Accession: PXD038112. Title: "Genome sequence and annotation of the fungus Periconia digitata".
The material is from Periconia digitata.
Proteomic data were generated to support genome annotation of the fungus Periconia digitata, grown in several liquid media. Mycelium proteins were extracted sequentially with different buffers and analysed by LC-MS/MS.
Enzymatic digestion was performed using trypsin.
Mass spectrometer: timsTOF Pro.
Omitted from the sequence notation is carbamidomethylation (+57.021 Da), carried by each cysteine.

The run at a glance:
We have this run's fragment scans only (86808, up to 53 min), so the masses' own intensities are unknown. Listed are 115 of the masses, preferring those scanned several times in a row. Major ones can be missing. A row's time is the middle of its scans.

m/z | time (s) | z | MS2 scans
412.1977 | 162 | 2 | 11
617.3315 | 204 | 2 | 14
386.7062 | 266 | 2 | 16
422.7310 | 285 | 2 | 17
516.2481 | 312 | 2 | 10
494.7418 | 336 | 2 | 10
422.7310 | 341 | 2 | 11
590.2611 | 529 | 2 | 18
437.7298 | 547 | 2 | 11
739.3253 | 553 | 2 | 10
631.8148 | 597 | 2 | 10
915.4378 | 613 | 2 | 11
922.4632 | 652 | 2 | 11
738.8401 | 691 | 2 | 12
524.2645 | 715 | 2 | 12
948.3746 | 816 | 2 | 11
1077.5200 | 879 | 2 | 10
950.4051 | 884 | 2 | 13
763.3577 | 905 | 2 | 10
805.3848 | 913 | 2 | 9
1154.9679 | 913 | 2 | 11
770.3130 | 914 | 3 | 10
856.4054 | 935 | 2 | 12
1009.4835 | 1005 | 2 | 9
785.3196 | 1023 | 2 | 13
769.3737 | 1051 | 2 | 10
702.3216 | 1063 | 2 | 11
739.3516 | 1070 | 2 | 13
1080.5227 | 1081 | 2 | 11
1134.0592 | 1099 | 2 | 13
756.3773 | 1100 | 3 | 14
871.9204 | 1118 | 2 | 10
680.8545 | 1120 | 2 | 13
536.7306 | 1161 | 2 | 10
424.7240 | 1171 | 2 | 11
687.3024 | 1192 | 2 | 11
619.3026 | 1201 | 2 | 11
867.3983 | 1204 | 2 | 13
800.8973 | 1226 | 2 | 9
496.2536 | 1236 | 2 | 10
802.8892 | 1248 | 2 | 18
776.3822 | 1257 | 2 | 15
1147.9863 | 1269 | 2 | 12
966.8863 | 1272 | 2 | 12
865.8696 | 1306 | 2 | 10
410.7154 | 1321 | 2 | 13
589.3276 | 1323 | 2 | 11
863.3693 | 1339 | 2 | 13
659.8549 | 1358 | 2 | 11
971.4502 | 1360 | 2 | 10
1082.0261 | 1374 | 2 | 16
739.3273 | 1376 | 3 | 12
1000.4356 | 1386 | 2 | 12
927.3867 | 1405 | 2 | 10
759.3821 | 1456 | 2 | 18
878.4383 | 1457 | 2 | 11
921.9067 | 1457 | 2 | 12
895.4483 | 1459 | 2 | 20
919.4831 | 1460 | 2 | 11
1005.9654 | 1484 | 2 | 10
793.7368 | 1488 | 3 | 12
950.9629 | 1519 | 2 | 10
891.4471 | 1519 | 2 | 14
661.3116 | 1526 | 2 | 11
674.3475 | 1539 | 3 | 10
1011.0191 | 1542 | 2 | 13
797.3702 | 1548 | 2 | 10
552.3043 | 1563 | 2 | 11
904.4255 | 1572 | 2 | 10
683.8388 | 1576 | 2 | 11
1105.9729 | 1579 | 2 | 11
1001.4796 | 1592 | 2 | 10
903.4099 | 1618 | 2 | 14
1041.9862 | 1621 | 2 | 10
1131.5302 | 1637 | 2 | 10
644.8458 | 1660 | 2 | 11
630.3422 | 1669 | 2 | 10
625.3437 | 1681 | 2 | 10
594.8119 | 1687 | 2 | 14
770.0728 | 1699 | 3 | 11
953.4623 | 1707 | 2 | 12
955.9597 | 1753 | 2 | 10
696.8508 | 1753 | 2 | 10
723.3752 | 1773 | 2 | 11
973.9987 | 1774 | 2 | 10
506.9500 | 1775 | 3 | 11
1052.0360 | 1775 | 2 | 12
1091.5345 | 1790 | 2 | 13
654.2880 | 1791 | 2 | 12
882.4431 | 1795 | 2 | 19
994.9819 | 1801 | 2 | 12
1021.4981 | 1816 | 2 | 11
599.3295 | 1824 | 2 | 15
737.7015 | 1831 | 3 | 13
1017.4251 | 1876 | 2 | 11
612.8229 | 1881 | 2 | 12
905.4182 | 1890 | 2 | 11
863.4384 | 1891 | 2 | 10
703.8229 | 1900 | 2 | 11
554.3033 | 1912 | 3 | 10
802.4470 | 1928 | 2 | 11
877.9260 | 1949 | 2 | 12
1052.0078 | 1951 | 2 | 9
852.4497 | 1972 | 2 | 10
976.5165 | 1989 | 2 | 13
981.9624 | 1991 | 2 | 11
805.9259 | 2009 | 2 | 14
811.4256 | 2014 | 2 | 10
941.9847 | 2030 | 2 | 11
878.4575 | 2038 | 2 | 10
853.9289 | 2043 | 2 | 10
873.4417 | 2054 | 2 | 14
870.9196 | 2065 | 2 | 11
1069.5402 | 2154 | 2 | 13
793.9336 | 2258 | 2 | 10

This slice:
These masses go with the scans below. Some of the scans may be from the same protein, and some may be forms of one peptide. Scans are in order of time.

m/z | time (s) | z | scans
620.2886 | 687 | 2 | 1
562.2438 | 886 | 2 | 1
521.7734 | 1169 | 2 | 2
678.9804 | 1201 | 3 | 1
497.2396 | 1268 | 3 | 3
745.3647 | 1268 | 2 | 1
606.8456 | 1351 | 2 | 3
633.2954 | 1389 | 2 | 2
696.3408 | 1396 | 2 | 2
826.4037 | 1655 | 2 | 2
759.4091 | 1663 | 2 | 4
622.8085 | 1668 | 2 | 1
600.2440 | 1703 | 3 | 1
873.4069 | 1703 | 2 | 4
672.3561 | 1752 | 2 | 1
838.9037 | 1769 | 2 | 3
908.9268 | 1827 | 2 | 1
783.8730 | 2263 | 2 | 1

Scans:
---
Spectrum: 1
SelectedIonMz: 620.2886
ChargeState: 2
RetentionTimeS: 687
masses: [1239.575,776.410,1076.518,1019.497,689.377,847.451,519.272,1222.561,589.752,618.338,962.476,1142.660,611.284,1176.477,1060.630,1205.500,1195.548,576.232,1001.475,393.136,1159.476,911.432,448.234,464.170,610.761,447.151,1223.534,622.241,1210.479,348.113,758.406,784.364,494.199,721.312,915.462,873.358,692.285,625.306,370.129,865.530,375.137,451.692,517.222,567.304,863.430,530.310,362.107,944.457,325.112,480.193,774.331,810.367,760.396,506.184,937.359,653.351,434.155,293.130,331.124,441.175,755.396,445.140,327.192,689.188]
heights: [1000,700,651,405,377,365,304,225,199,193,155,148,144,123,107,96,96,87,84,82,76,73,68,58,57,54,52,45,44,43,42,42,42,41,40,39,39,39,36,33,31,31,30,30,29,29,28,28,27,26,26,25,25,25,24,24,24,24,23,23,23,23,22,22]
Assigned peaks: none made
Peptide call: not identified

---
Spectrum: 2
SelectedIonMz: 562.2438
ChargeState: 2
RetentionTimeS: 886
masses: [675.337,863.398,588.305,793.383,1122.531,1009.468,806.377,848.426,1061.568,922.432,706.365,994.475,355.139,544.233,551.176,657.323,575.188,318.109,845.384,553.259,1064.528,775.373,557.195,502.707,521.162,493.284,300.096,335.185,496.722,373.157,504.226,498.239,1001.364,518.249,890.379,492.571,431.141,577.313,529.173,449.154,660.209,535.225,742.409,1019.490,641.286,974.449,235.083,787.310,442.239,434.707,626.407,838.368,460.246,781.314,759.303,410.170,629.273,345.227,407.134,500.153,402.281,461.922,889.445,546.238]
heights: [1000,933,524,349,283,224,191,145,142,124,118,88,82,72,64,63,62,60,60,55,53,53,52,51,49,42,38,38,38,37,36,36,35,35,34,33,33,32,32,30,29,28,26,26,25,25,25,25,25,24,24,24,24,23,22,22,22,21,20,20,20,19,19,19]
Assigned peaks: y4 = 460.25, y6 +GA = 588.31, y7 +S = 675.34, y8 +M = 806.38, y9 +G = 863.40, b3 +EMG = 318.11, b4 +M = 449.15, y4-H2O = 442.24, y7-H2O = 657.32, y9-H2O = 845.38, b3-H2O = 300.10, b4-H2O = 431.14, b6-H2O = 575.19
Peptide call: EMGMSGADAVR (almost certain)

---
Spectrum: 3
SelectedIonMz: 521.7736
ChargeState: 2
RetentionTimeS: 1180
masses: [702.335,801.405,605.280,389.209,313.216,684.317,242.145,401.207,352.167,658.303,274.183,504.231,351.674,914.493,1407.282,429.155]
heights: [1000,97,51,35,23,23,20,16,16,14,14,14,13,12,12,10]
Assigned peaks: y2 +VR = 274.18, y3 +D = 389.21, y4 +D = 504.23, y5 +T = 605.28, y6 +P = 702.34, y6^2 = 351.67, y7 +V = 801.41, y7^2 = 401.21, y8 +L = 914.49, b3 +AGL = 242.15, y6-H2O = 684.32, internal PTDD = 429.16
Peptide call: AGLVPTDDVR (almost certain)

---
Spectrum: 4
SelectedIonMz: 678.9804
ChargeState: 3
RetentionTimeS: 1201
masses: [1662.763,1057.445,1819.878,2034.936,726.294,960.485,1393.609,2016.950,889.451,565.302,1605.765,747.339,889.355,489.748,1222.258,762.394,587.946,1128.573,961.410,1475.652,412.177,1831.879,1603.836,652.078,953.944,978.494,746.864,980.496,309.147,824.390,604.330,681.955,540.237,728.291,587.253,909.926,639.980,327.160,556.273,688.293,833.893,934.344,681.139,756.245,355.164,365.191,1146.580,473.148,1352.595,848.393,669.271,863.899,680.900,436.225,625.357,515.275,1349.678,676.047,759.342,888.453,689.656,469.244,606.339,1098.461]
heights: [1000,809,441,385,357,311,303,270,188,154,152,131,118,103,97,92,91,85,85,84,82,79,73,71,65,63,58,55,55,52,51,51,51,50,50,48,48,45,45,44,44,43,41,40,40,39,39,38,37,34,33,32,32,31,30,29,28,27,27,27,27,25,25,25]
Assigned peaks: y4 = 540.24, y5 +E = 669.27, y6 +G = 726.29, y7 +Y = 889.36, y9 +PA = 1057.45, y12 +HQA = 1393.61, y14 +IV = 1605.77, y15 +G = 1662.76, y17^2 +GV = 909.93, b10 = 978.49, b10^2 = 489.75, b12 +PA = 1146.58, y12-H2O^2 = 688.29, y13-NH3 = 1475.65, b4-H2O = 355.16, b5-H2O = 412.18, b9-H2O = 889.45, b10-H2O = 960.49, b12-H2O = 1128.57, precursor = 2034.94, internal VHQ = 365.19
Peptide call: ESGVGIVHQAPAYGEDDYK (almost certain)

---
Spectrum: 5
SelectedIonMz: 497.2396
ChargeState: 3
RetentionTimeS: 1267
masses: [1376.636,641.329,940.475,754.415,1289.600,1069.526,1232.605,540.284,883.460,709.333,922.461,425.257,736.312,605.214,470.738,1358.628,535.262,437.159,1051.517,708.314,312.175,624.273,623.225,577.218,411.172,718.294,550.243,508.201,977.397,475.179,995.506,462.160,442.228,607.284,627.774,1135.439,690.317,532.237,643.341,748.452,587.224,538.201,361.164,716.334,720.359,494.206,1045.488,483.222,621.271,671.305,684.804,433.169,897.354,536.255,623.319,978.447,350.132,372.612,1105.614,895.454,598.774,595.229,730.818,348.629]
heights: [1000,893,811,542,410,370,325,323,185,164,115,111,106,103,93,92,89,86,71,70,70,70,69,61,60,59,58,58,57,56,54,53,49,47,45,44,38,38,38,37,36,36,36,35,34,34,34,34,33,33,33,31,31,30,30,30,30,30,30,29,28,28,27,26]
Assigned peaks: y2 +HR = 312.18, y3 +L = 425.26, y4 +D = 540.28, y5 +T = 641.33, y6 +I = 754.42, y7 +E = 883.46, y7^2 = 442.23, y8 +G = 940.48, y8^2 = 470.74, y9 +E = 1069.53, y9^2 = 535.26, y10 +Y = 1232.61, y11 +G = 1289.60, y12 +S = 1376.64, b5 = 550.24, b7 +GE = 736.31, y5-H2O = 623.32, y8-H2O = 922.46, y9-H2O = 1051.52, y12-H2O = 1358.63, b5-H2O = 532.24, b7-H2O = 718.29, a7 = 708.31, internal GYE = 350.13
Peptide call: LSGYEGEITDLHR (almost certain)

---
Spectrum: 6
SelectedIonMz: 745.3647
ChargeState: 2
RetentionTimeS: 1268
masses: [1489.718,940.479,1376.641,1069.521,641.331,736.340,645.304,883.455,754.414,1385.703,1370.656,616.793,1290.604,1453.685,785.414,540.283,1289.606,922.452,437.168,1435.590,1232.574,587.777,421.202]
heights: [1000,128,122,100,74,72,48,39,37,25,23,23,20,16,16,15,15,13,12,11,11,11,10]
The same neutral mass as scan 5, in a different charge state and at about the same time. Recurring here: scan 5's y4, y5, y6, y7, y8, y9, y11 and y12.
Assigned peaks: y4 = 540.28, y5 +T = 641.33, y6 +I = 754.41, y7 +E = 883.46, y8 +G = 940.48, y9 +E = 1069.52, y10 +Y = 1232.57, y10^2 = 616.79, y11 +G = 1289.61, y11^2 = 645.30, y12 +S = 1376.64, b4 = 421.20, y8-H2O = 922.45, precursor = 1489.72, y11 iso1 = 1290.60
Peptide call: LSGYEGEITDLHR (almost certain)

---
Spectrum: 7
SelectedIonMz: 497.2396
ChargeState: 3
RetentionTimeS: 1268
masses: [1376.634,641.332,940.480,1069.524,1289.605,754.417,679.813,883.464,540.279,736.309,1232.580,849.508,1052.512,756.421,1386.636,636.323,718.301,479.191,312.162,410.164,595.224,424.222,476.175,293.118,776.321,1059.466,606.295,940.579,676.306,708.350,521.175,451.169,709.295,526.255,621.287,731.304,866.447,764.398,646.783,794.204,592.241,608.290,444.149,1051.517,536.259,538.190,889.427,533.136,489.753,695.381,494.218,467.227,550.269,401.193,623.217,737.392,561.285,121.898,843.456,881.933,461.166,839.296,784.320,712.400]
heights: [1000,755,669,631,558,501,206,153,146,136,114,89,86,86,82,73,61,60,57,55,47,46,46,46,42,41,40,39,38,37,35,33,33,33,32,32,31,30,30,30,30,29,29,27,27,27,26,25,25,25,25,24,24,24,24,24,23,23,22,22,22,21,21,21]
Same precursor as scan 5 and at about the same time. Shared peaks include scan 5's y5, y6, y7, y8, y9, y10, y11 and y12.
Assigned peaks: y5 = 641.33, y6 +I = 754.42, y7 +E = 883.46, y8 +G = 940.48, y9 +E = 1069.52, y10 +Y = 1232.58, y11 +G = 1289.61, y12 +S = 1376.63, b7 = 736.31, y5-H2O^2 = 312.16, y6-NH3 = 737.39, y9-H2O = 1051.52, y9-H2O^2 = 526.26, y12-H2O^2 = 679.81, b7-H2O = 718.30
Peptide call: LSGYEGEITDLHR (almost certain)

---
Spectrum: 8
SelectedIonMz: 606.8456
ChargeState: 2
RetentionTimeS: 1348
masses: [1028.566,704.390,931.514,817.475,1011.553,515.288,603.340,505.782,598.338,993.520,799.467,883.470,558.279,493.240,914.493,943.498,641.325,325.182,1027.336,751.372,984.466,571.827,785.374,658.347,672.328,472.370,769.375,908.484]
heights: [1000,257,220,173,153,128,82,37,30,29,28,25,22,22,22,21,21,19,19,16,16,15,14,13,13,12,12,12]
Assigned peaks: y5 = 603.34, y6 +T = 704.39, y7 +L = 817.48, y8 +N = 931.51, y9 +P = 1028.57, y7-H2O = 799.47, y8-NH3 = 914.49, y9-NH3 = 1011.55, y9-H2O^2 = 505.78, precursor-NH3^2 = 598.34, internal LPN = 325.18, internal PNLTSQ = 641.33
Peptide call: ALPNLTSQQIK (almost certain)

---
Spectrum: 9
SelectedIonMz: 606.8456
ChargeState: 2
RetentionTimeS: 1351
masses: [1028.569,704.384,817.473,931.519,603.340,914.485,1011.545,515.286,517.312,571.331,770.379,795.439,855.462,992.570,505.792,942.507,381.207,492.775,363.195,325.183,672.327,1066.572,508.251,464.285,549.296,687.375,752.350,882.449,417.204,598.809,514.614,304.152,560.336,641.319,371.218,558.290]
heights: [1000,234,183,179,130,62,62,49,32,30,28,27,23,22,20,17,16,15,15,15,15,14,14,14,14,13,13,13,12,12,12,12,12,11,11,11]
The same precursor as scan 8 and at about the same time. Shared peaks include scan 8's y5, y6, y7, y8 and y9.
Assigned peaks: y5 = 603.34, y6 +T = 704.38, y7 +L = 817.47, y8 +N = 931.52, y9 +P = 1028.57, y10^2 +L = 571.33, b10 = 1066.57, y6-NH3 = 687.38, y8-NH3 = 914.49, y9-NH3 = 1011.55, y9-H2O^2 = 505.79, internal LPN = 325.18, internal PNLTSQ = 641.32
Peptide call: ALPNLTSQQIK (almost certain)

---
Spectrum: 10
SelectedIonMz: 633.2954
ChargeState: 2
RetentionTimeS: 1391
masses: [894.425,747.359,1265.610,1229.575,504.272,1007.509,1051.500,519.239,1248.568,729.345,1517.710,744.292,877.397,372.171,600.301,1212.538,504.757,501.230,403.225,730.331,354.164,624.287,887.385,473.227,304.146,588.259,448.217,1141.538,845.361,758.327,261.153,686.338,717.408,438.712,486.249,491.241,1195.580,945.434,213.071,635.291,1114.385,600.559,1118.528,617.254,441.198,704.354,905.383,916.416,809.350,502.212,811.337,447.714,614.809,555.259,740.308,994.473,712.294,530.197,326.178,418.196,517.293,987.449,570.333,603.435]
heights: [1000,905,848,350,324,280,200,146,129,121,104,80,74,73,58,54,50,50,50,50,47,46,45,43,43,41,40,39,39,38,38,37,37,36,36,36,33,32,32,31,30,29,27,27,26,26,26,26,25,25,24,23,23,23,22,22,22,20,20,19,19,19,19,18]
Assigned peaks: y3 +VER = 403.23, y4 +T = 504.27, y6 +NE = 747.36, y7 +F = 894.43, y7^2 = 447.71, y8 +L = 1007.51, b3 +EEL = 372.17, b4 +F = 519.24, y6-H2O = 729.35, y6-NH3 = 730.33, y7-NH3 = 877.40, y7-H2O^2 = 438.71, y9-H2O = 1118.53, b3-H2O = 354.16, b4-H2O = 501.23, b7-H2O = 845.36, a4 = 491.24, precursor-H2O^2 = 624.29
Peptide call: EELFNETVER (almost certain)

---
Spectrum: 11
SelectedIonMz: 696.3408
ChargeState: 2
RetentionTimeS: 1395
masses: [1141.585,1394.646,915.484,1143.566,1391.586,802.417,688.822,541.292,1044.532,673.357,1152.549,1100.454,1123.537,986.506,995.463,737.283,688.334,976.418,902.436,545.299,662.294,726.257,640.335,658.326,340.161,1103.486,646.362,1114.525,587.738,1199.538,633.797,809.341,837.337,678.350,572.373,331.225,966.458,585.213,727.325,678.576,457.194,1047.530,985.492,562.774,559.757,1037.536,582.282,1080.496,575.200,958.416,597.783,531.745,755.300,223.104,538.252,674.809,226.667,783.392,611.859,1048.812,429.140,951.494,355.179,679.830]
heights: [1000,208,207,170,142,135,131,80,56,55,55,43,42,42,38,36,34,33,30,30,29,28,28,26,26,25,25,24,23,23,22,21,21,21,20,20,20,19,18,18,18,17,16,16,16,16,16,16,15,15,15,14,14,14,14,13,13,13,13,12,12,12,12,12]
Assigned peaks: y5 = 545.30, y6 +Q = 673.36, y7 +E = 802.42, y8 +L = 915.48, y9 +E = 1044.53, y10 +P = 1141.59, b8 = 976.42, y10-NH3^2 = 562.77, b8-H2O = 958.42, b11-H2O = 1199.54, a2 = 223.10
Peptide call: SYPELEQEGLAR (almost certain)

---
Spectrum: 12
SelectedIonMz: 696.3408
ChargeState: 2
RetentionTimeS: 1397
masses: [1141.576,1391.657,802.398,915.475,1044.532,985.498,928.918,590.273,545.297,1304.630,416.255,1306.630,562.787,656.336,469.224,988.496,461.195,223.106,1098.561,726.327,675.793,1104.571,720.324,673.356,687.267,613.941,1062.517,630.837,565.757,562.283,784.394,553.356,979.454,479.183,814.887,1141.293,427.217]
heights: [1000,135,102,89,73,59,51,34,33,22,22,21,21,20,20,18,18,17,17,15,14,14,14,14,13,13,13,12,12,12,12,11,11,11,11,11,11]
Same precursor as scan 11 and at about the same time. Shared peaks include that scan's y5, y6, y7, y8, y9 and y10.
Assigned peaks: y4 = 416.26, y5 +E = 545.30, y6 +Q = 673.36, y7 +E = 802.40, y8 +L = 915.48, y9 +E = 1044.53, y10 +P = 1141.58, y11 +Y = 1304.63, b5 = 590.27, y6-NH3 = 656.34, y7-H2O = 784.39, y10-H2O^2 = 562.28, a2 = 223.11, precursor = 1391.66, internal PELE = 469.22
Peptide call: SYPELEQEGLAR (almost certain)

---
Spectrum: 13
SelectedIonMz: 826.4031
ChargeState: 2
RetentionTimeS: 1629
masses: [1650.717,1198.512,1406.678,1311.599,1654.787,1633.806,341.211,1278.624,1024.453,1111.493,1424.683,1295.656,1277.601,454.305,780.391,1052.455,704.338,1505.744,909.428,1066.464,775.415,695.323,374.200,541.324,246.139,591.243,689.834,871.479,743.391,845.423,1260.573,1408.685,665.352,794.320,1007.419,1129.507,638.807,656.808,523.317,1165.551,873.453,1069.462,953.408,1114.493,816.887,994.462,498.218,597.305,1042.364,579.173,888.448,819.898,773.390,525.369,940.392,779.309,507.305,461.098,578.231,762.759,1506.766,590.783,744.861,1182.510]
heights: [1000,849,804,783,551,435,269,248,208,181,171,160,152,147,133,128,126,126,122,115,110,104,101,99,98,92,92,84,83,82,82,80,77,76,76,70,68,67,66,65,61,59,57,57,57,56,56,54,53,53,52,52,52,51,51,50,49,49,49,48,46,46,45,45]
Assigned peaks: y3 +QVQ = 374.20, y5 +KY = 665.35, y6 +D = 780.39, y7 +E = 909.43, y8 +D = 1024.45, y9 +S = 1111.49, y10 +S = 1198.51, y11 +L = 1311.60, y12 +I = 1424.68, b4 = 454.31, b5 +S = 541.32, b7 +SD = 743.39, b11 = 1278.62, b12 +Q = 1406.68, b13 +V = 1505.74, y8-NH3 = 1007.42, y10-NH3^2 = 591.24, y12-NH3^2 = 704.34, b5-H2O = 523.32, b12-NH3^2 = 695.32, b13-NH3^2 = 744.86
Peptide call: NLILSSDEDKYQVQ (almost certain)

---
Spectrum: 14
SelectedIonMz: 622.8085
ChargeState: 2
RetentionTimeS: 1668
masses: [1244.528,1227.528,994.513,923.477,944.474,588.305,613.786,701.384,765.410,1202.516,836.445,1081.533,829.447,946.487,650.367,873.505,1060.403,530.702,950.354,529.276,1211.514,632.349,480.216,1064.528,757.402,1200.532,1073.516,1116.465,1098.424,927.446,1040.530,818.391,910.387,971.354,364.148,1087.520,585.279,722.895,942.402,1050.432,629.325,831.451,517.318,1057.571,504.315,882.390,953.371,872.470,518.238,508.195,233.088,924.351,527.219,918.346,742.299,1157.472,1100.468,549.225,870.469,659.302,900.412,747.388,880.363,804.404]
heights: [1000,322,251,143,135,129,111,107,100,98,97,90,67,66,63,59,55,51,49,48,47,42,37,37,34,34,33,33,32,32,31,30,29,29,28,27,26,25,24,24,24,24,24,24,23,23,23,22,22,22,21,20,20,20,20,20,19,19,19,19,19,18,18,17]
Assigned peaks: y7 = 765.41, y8 +A = 836.45, y9 +S = 923.48, y10 +A = 994.51, b7 = 742.30, y11-NH3 = 1064.53, b2-H2O = 233.09, b9-H2O = 910.39
Peptide call: YSASADFSVLGK (almost certain)

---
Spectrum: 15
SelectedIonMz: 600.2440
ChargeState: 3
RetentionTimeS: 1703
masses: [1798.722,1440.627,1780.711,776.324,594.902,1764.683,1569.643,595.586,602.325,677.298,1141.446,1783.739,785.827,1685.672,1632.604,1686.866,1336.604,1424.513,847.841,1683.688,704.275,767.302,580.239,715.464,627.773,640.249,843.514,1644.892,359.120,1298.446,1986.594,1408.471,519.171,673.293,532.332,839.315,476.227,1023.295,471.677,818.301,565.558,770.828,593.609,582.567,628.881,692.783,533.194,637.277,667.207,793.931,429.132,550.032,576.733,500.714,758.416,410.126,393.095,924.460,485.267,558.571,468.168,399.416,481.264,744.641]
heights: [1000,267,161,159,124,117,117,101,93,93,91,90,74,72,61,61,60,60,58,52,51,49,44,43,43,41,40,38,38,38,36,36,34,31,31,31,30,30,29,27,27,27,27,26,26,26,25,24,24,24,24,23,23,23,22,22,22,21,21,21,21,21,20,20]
Assigned peaks: y7^2 = 471.68, y9 +AQ = 1141.45, y10^2 +L = 627.77, y11^2 +V = 677.30, y12 +S = 1440.63, y13 +E = 1569.64, y14 +N = 1683.69, b3 +DNE = 359.12, y4-H2O = 485.27, y13-H2O^2 = 776.32, b4-NH3 = 429.13, b12-NH3 = 1408.47
Peptide call: DNESVLAQEEQELNK with an iron(III) ion in place of three protons (+52.911 Da); the site is not settled (highly likely)

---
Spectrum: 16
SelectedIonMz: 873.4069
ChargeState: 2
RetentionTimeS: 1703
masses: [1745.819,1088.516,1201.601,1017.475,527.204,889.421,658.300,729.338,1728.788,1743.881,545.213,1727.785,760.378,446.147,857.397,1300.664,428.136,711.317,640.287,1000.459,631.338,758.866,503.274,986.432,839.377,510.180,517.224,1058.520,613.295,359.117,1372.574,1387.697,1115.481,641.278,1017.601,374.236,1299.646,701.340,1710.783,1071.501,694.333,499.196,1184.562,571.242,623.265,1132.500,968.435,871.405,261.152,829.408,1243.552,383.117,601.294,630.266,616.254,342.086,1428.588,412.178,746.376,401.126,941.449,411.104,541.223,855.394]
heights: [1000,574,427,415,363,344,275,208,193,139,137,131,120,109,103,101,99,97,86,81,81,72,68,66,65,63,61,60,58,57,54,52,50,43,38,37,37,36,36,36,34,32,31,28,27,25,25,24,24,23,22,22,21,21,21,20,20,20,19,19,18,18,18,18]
Relative to scan 15, this peptide measures about 52.91 Da lighter. Recurring here: that scan's b3. Moved by the same mass: that scan's y9 to 1088.52, y12 to 1387.70.
Assigned peaks: y2 +NK = 261.15, y3 +L = 374.24, y4 +E = 503.27, y5 +Q = 631.34, y6 +E = 760.38, y7 +E = 889.42, y8 +Q = 1017.48, y9 +A = 1088.52, y10 +L = 1201.60, y10^2 = 601.29, y11 +V = 1300.66, y12 +S = 1387.70, y13^2 +E = 758.87, b3 +DNE = 359.12, b4 +S = 446.15, b5 +V = 545.21, b6 +L = 658.30, b7 +A = 729.34, b8 +Q = 857.40, b9 +E = 986.43, b10 +E = 1115.48, b11 +Q = 1243.55, b12 +E = 1372.57, y7-H2O = 871.41, y8-NH3 = 1000.46, y9-NH3 = 1071.50, y10-NH3 = 1184.56, b3-NH3 = 342.09, b4-H2O = 428.14, b5-H2O = 527.20, b6-H2O = 640.29, b6-NH3 = 641.28, b7-H2O = 711.32, b8-H2O = 839.38, b9-H2O = 968.44, a5 = 517.22, a7 = 701.34
Peptide call: DNESVLAQEEQELNK (almost certain)

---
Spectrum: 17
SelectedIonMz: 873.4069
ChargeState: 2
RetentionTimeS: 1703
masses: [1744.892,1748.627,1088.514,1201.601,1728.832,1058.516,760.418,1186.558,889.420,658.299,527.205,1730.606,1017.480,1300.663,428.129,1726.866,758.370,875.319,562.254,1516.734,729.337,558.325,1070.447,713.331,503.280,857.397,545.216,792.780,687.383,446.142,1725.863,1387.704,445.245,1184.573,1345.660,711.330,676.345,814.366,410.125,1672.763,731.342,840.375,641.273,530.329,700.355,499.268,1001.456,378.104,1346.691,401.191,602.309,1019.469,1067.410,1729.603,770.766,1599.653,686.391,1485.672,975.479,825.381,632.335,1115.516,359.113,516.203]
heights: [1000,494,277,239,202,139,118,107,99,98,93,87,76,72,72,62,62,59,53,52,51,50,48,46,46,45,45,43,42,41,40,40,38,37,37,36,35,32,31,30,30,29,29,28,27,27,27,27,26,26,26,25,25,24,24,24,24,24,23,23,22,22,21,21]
Same precursor as scan 16 and at about the same time. Recurring here: that scan's b8, y4, y7, y8, y9, y10, y11 and y12.
Assigned peaks: y4 = 503.28, y7 +EEQ = 889.42, y8 +Q = 1017.48, y9 +A = 1088.51, y10 +L = 1201.60, y11 +V = 1300.66, y12 +S = 1387.70, y13 +E = 1516.73, b3 +DNE = 359.11, b4 +S = 446.14, b5 +V = 545.22, b6 +L = 658.30, b7 +A = 729.34, b8 +Q = 857.40, b13 = 1485.67, y10-NH3 = 1184.57, b5-H2O = 527.21, b6-NH3 = 641.27, b7-H2O = 711.33, b8-NH3 = 840.38
Peptide call: DNESVLAQEEQELNK (almost certain)

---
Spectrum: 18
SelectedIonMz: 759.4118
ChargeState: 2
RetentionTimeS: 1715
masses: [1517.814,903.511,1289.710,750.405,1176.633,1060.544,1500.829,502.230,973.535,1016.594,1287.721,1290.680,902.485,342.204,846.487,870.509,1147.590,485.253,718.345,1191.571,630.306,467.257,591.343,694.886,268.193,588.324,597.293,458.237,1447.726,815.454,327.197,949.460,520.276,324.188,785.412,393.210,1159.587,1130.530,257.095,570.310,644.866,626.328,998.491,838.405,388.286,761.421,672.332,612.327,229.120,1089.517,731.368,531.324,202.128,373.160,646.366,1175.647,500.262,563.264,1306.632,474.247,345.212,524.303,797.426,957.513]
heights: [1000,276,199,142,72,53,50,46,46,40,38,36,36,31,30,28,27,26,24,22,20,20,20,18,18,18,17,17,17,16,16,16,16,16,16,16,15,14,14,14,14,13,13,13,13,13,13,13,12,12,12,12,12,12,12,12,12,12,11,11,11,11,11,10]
Assigned peaks: y3 +LKK = 388.29, y5 +EE = 646.37, y7 +SI = 846.49, y8 +G = 903.51, y9 +I = 1016.59, y10 +C = 1176.63, y11 +I = 1289.71, y12^2 +V = 694.89, b2 +EV = 229.12, b3 +I = 342.20, b4 +C = 502.23, b6 +IG = 672.33, b10 = 1130.53, y10-NH3 = 1159.59, b3-H2O = 324.19, b5-H2O = 597.29, precursor-H2O^2 = 750.41, precursor = 1517.81
Peptide call: EVICIGSIEELKK (almost certain)

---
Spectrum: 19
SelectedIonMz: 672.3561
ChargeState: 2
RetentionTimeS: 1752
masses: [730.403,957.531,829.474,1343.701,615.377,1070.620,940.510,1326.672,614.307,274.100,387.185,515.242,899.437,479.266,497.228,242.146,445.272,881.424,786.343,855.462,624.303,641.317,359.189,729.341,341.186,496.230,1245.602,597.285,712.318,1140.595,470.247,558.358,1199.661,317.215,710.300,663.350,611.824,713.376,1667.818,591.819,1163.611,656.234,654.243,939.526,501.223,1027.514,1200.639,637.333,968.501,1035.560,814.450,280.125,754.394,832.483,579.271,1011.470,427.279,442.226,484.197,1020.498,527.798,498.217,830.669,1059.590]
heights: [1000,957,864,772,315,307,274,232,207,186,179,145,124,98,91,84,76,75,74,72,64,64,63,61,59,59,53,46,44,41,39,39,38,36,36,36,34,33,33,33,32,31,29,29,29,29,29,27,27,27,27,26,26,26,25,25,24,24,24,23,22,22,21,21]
Assigned peaks: y3 +LGK = 317.22, y4 +Q = 445.27, y5 +I = 558.36, y6 +G = 615.38, y7 +D = 730.40, y8 +V = 829.47, y9 +Q = 957.53, y9^2 = 479.27, y10 +I = 1070.62, y11 +E = 1199.66, b3 +SGE = 274.10, b4 +I = 387.19, b5 +Q = 515.24, b6 +V = 614.31, b7 +D = 729.34, b8 +G = 786.34, b9 +I = 899.44, b10 +Q = 1027.51, b11 +L = 1140.60, y7-NH3 = 713.38, y9-H2O = 939.53, y9-NH3 = 940.51, y11-NH3^2 = 591.82, b5-H2O = 497.23, b5-NH3 = 498.22, b6-NH3 = 597.29, b7-NH3 = 712.32, b9-H2O = 881.42, a4 = 359.19, precursor-H2O^2 = 663.35, precursor = 1343.70, internal IQ = 242.15
Peptide call: SGEIQVDGIQLGK (almost certain)

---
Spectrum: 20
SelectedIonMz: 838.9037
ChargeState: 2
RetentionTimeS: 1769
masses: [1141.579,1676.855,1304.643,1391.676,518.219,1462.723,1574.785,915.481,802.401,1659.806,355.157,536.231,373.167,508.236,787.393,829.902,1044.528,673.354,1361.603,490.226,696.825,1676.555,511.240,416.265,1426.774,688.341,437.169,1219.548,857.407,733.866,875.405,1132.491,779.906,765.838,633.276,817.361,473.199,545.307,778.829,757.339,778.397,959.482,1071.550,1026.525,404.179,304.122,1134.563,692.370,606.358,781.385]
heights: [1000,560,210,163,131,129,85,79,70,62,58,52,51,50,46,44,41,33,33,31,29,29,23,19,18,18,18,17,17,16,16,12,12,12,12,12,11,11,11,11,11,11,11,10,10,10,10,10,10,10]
Relative to scan 11, this peptide measures about 285.13 Da heavier. The peaks in common include scan 11's y5, y6, y7, y8, y9 and y10.
Assigned peaks: y4 = 416.27, y5 +E = 545.31, y6 +Q = 673.35, y7 +E = 802.40, y8 +L = 915.48, y9 +E = 1044.53, y10 +P = 1141.58, y11 +Y = 1304.64, y12 +S = 1391.68, y13 +A = 1462.72, y14^2 +V = 781.39, b4 = 373.17, b5 +Y = 536.23, b6 +P = 633.28, b8 +EL = 875.41, b10 +EQ = 1132.49, y9-H2O = 1026.53, b4-H2O = 355.16, b5-H2O = 518.22, b8-H2O = 857.41, a5 = 508.24, precursor-H2O^2 = 829.90
Peptide call: DVASYPELEQEGLAR (almost certain)

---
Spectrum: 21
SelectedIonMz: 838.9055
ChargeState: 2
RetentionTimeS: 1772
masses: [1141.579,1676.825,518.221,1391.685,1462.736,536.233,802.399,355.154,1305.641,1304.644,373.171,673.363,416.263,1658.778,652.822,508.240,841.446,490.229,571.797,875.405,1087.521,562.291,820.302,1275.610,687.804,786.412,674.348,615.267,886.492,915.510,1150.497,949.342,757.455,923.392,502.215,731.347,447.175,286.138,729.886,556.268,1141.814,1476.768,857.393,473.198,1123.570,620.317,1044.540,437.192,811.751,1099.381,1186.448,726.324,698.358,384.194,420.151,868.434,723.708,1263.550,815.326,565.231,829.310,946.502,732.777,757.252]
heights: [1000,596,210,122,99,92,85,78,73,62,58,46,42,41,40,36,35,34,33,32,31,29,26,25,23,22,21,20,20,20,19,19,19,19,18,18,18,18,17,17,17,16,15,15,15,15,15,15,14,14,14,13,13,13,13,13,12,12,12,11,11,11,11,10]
The same precursor as scan 20 and at about the same time. The peaks in common include that scan's y4, y6, y7, y9, y10, y11, y12 and y13.
Assigned peaks: y4 = 416.26, y6 +QE = 673.36, y7 +E = 802.40, y9 +EL = 1044.54, y10 +P = 1141.58, y11 +Y = 1304.64, y11^2 = 652.82, y12 +S = 1391.69, y13 +A = 1462.74, b3 +DVA = 286.14, b4 +S = 373.17, b5 +Y = 536.23, b8 +PEL = 875.41, y10-H2O = 1123.57, y10-H2O^2 = 562.29, b5-H2O = 518.22, b6-H2O = 615.27, b8-H2O = 857.39, a5 = 508.24, internal PELEQE = 726.32, y11 iso1 = 1305.64
Peptide call: DVASYPELEQEGLAR (almost certain)

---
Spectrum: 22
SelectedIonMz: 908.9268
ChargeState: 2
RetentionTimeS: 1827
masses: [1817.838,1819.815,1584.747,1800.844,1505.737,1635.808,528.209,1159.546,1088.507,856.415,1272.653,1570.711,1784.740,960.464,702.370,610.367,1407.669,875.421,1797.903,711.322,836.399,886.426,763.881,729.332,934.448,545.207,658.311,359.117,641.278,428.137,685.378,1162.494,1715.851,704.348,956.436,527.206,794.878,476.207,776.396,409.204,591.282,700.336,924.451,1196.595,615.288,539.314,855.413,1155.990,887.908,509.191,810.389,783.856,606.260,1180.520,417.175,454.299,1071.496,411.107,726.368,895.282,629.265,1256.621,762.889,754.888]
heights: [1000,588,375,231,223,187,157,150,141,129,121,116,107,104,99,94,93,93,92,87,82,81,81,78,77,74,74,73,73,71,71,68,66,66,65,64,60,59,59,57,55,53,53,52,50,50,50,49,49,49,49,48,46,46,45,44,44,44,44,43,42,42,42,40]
Relative to scan 16, this peptide measures about 71.04 Da heavier. The peaks in common include that scan's b3, b5, b6 and b7. Shifted by that mass: that scan's y5 to 702.37 (y6 here), y7 to 960.46 (y8 here), y8 to 1088.51 (y9 here), y9 to 1159.55 (y10 here), y10 to 1272.65 (y11 here).
Assigned peaks: y6 = 702.37, y8 +EE = 960.46, y9 +Q = 1088.51, y10 +A = 1159.55, y11 +L = 1272.65, b3 +DNE = 359.12, b5 +SV = 545.21, b6 +L = 658.31, b7 +A = 729.33, y9-NH3 = 1071.50, b4-H2O = 428.14, b5-H2O = 527.21, b6-NH3 = 641.28, b7-H2O = 711.32, b15-H2O^2 = 855.41
Peptide call: DNESVLAQEEQELNKA (highly likely)

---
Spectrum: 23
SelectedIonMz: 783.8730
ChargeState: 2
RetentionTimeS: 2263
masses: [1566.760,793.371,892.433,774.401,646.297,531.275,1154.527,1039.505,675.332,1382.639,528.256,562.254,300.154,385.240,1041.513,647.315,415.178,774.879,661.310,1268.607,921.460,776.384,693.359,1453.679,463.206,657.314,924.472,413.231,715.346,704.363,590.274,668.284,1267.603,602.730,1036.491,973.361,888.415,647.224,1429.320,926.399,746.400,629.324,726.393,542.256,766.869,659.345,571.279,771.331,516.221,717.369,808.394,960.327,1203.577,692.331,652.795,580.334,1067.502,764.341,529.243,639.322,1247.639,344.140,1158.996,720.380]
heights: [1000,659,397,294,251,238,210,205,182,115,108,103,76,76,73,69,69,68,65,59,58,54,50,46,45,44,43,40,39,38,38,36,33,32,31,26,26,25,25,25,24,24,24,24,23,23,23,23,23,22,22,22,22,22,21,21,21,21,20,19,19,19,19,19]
Assigned peaks: y5 = 531.28, y6 +D = 646.30, y7 +F = 793.37, y8 +V = 892.43, y9 +F = 1039.51, y10 +D = 1154.53, y11 +L = 1267.60, y12 +D = 1382.64, y13 +A = 1453.68, b3 +IAD = 300.15, b4 +L = 413.23, b5 +D = 528.26, b6 +F = 675.33, b7 +V = 774.40, b8 +F = 921.46, b9 +D = 1036.49, b6-H2O = 657.31, a4 = 385.24, a7 = 746.40, precursor-H2O^2 = 774.88, precursor = 1566.76, internal ADLD = 415.18
Peptide call: IADLDFVFDPSAEK (almost certain)

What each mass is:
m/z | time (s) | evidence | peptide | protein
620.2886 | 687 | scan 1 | unassigned | -
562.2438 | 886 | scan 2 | EMGMSGADAVR | Isoleucine--tRNA ligase, cytoplasmic (A0A9W4XLL6)
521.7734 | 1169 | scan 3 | AGLVPTDDVR | Isoleucine--tRNA ligase, cytoplasmic (A0A9W4XLL6)
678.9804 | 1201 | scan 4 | ESGVGIVHQAPAYGEDDYK | Isoleucine--tRNA ligase, cytoplasmic (A0A9W4XLL6)
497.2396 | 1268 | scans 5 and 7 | LSGYEGEITDLHR | Isoleucine--tRNA ligase, cytoplasmic (A0A9W4XLL6)
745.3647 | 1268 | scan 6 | LSGYEGEITDLHR | Isoleucine--tRNA ligase, cytoplasmic (A0A9W4XLL6)
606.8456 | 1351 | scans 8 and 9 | ALPNLTSQQIK | Isoleucine--tRNA ligase, cytoplasmic (A0A9W4XLL6)
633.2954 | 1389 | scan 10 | EELFNETVER | Isoleucine--tRNA ligase, cytoplasmic (A0A9W4XLL6)
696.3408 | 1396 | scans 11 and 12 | SYPELEQEGLAR | Isoleucine--tRNA ligase, cytoplasmic (A0A9W4XLL6)
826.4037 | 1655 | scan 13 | NLILSSDEDKYQVQ | Isoleucine--tRNA ligase, cytoplasmic (A0A9W4XLL6)
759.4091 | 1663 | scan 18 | EVICIGSIEELKK | Isoleucine--tRNA ligase, cytoplasmic (A0A9W4XLL6)
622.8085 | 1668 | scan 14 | YSASADFSVLGK | Isoleucine--tRNA ligase, cytoplasmic (A0A9W4XLL6)
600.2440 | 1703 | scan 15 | DNESVLAQEEQELNK plus an iron(III) ion in place of three protons (+52.911 Da), site not determined | Isoleucine--tRNA ligase, cytoplasmic (A0A9W4XLL6)
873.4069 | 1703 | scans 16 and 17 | DNESVLAQEEQELNK | Isoleucine--tRNA ligase, cytoplasmic (A0A9W4XLL6)
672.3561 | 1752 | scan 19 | SGEIQVDGIQLGK | Isoleucine--tRNA ligase, cytoplasmic (A0A9W4XLL6)
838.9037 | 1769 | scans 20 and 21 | DVASYPELEQEGLAR | Isoleucine--tRNA ligase, cytoplasmic (A0A9W4XLL6)
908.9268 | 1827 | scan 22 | DNESVLAQEEQELNKA | Isoleucine--tRNA ligase, cytoplasmic (A0A9W4XLL6)
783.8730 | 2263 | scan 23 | IADLDFVFDPSAEK | Isoleucine--tRNA ligase, cytoplasmic (A0A9W4XLL6)

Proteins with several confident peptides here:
- Scans 2, 3, 4, 5, 6, 7, 8, 9, 10, 11, 12, 13, 14, 15, 16, 17, 18, 19, 20, 21, 22 and 23: 15 peptides of Isoleucine--tRNA ligase, cytoplasmic (PDIGIT_LOCUS6069, A0A9W4XLL6). These scans cover residues 119-129, 338-356, 499-524, 697-710, 834-843, 901-926, 938-948, 953-965, 996-1010, 1023-1032 and 1081-1096 of its 1105 residues.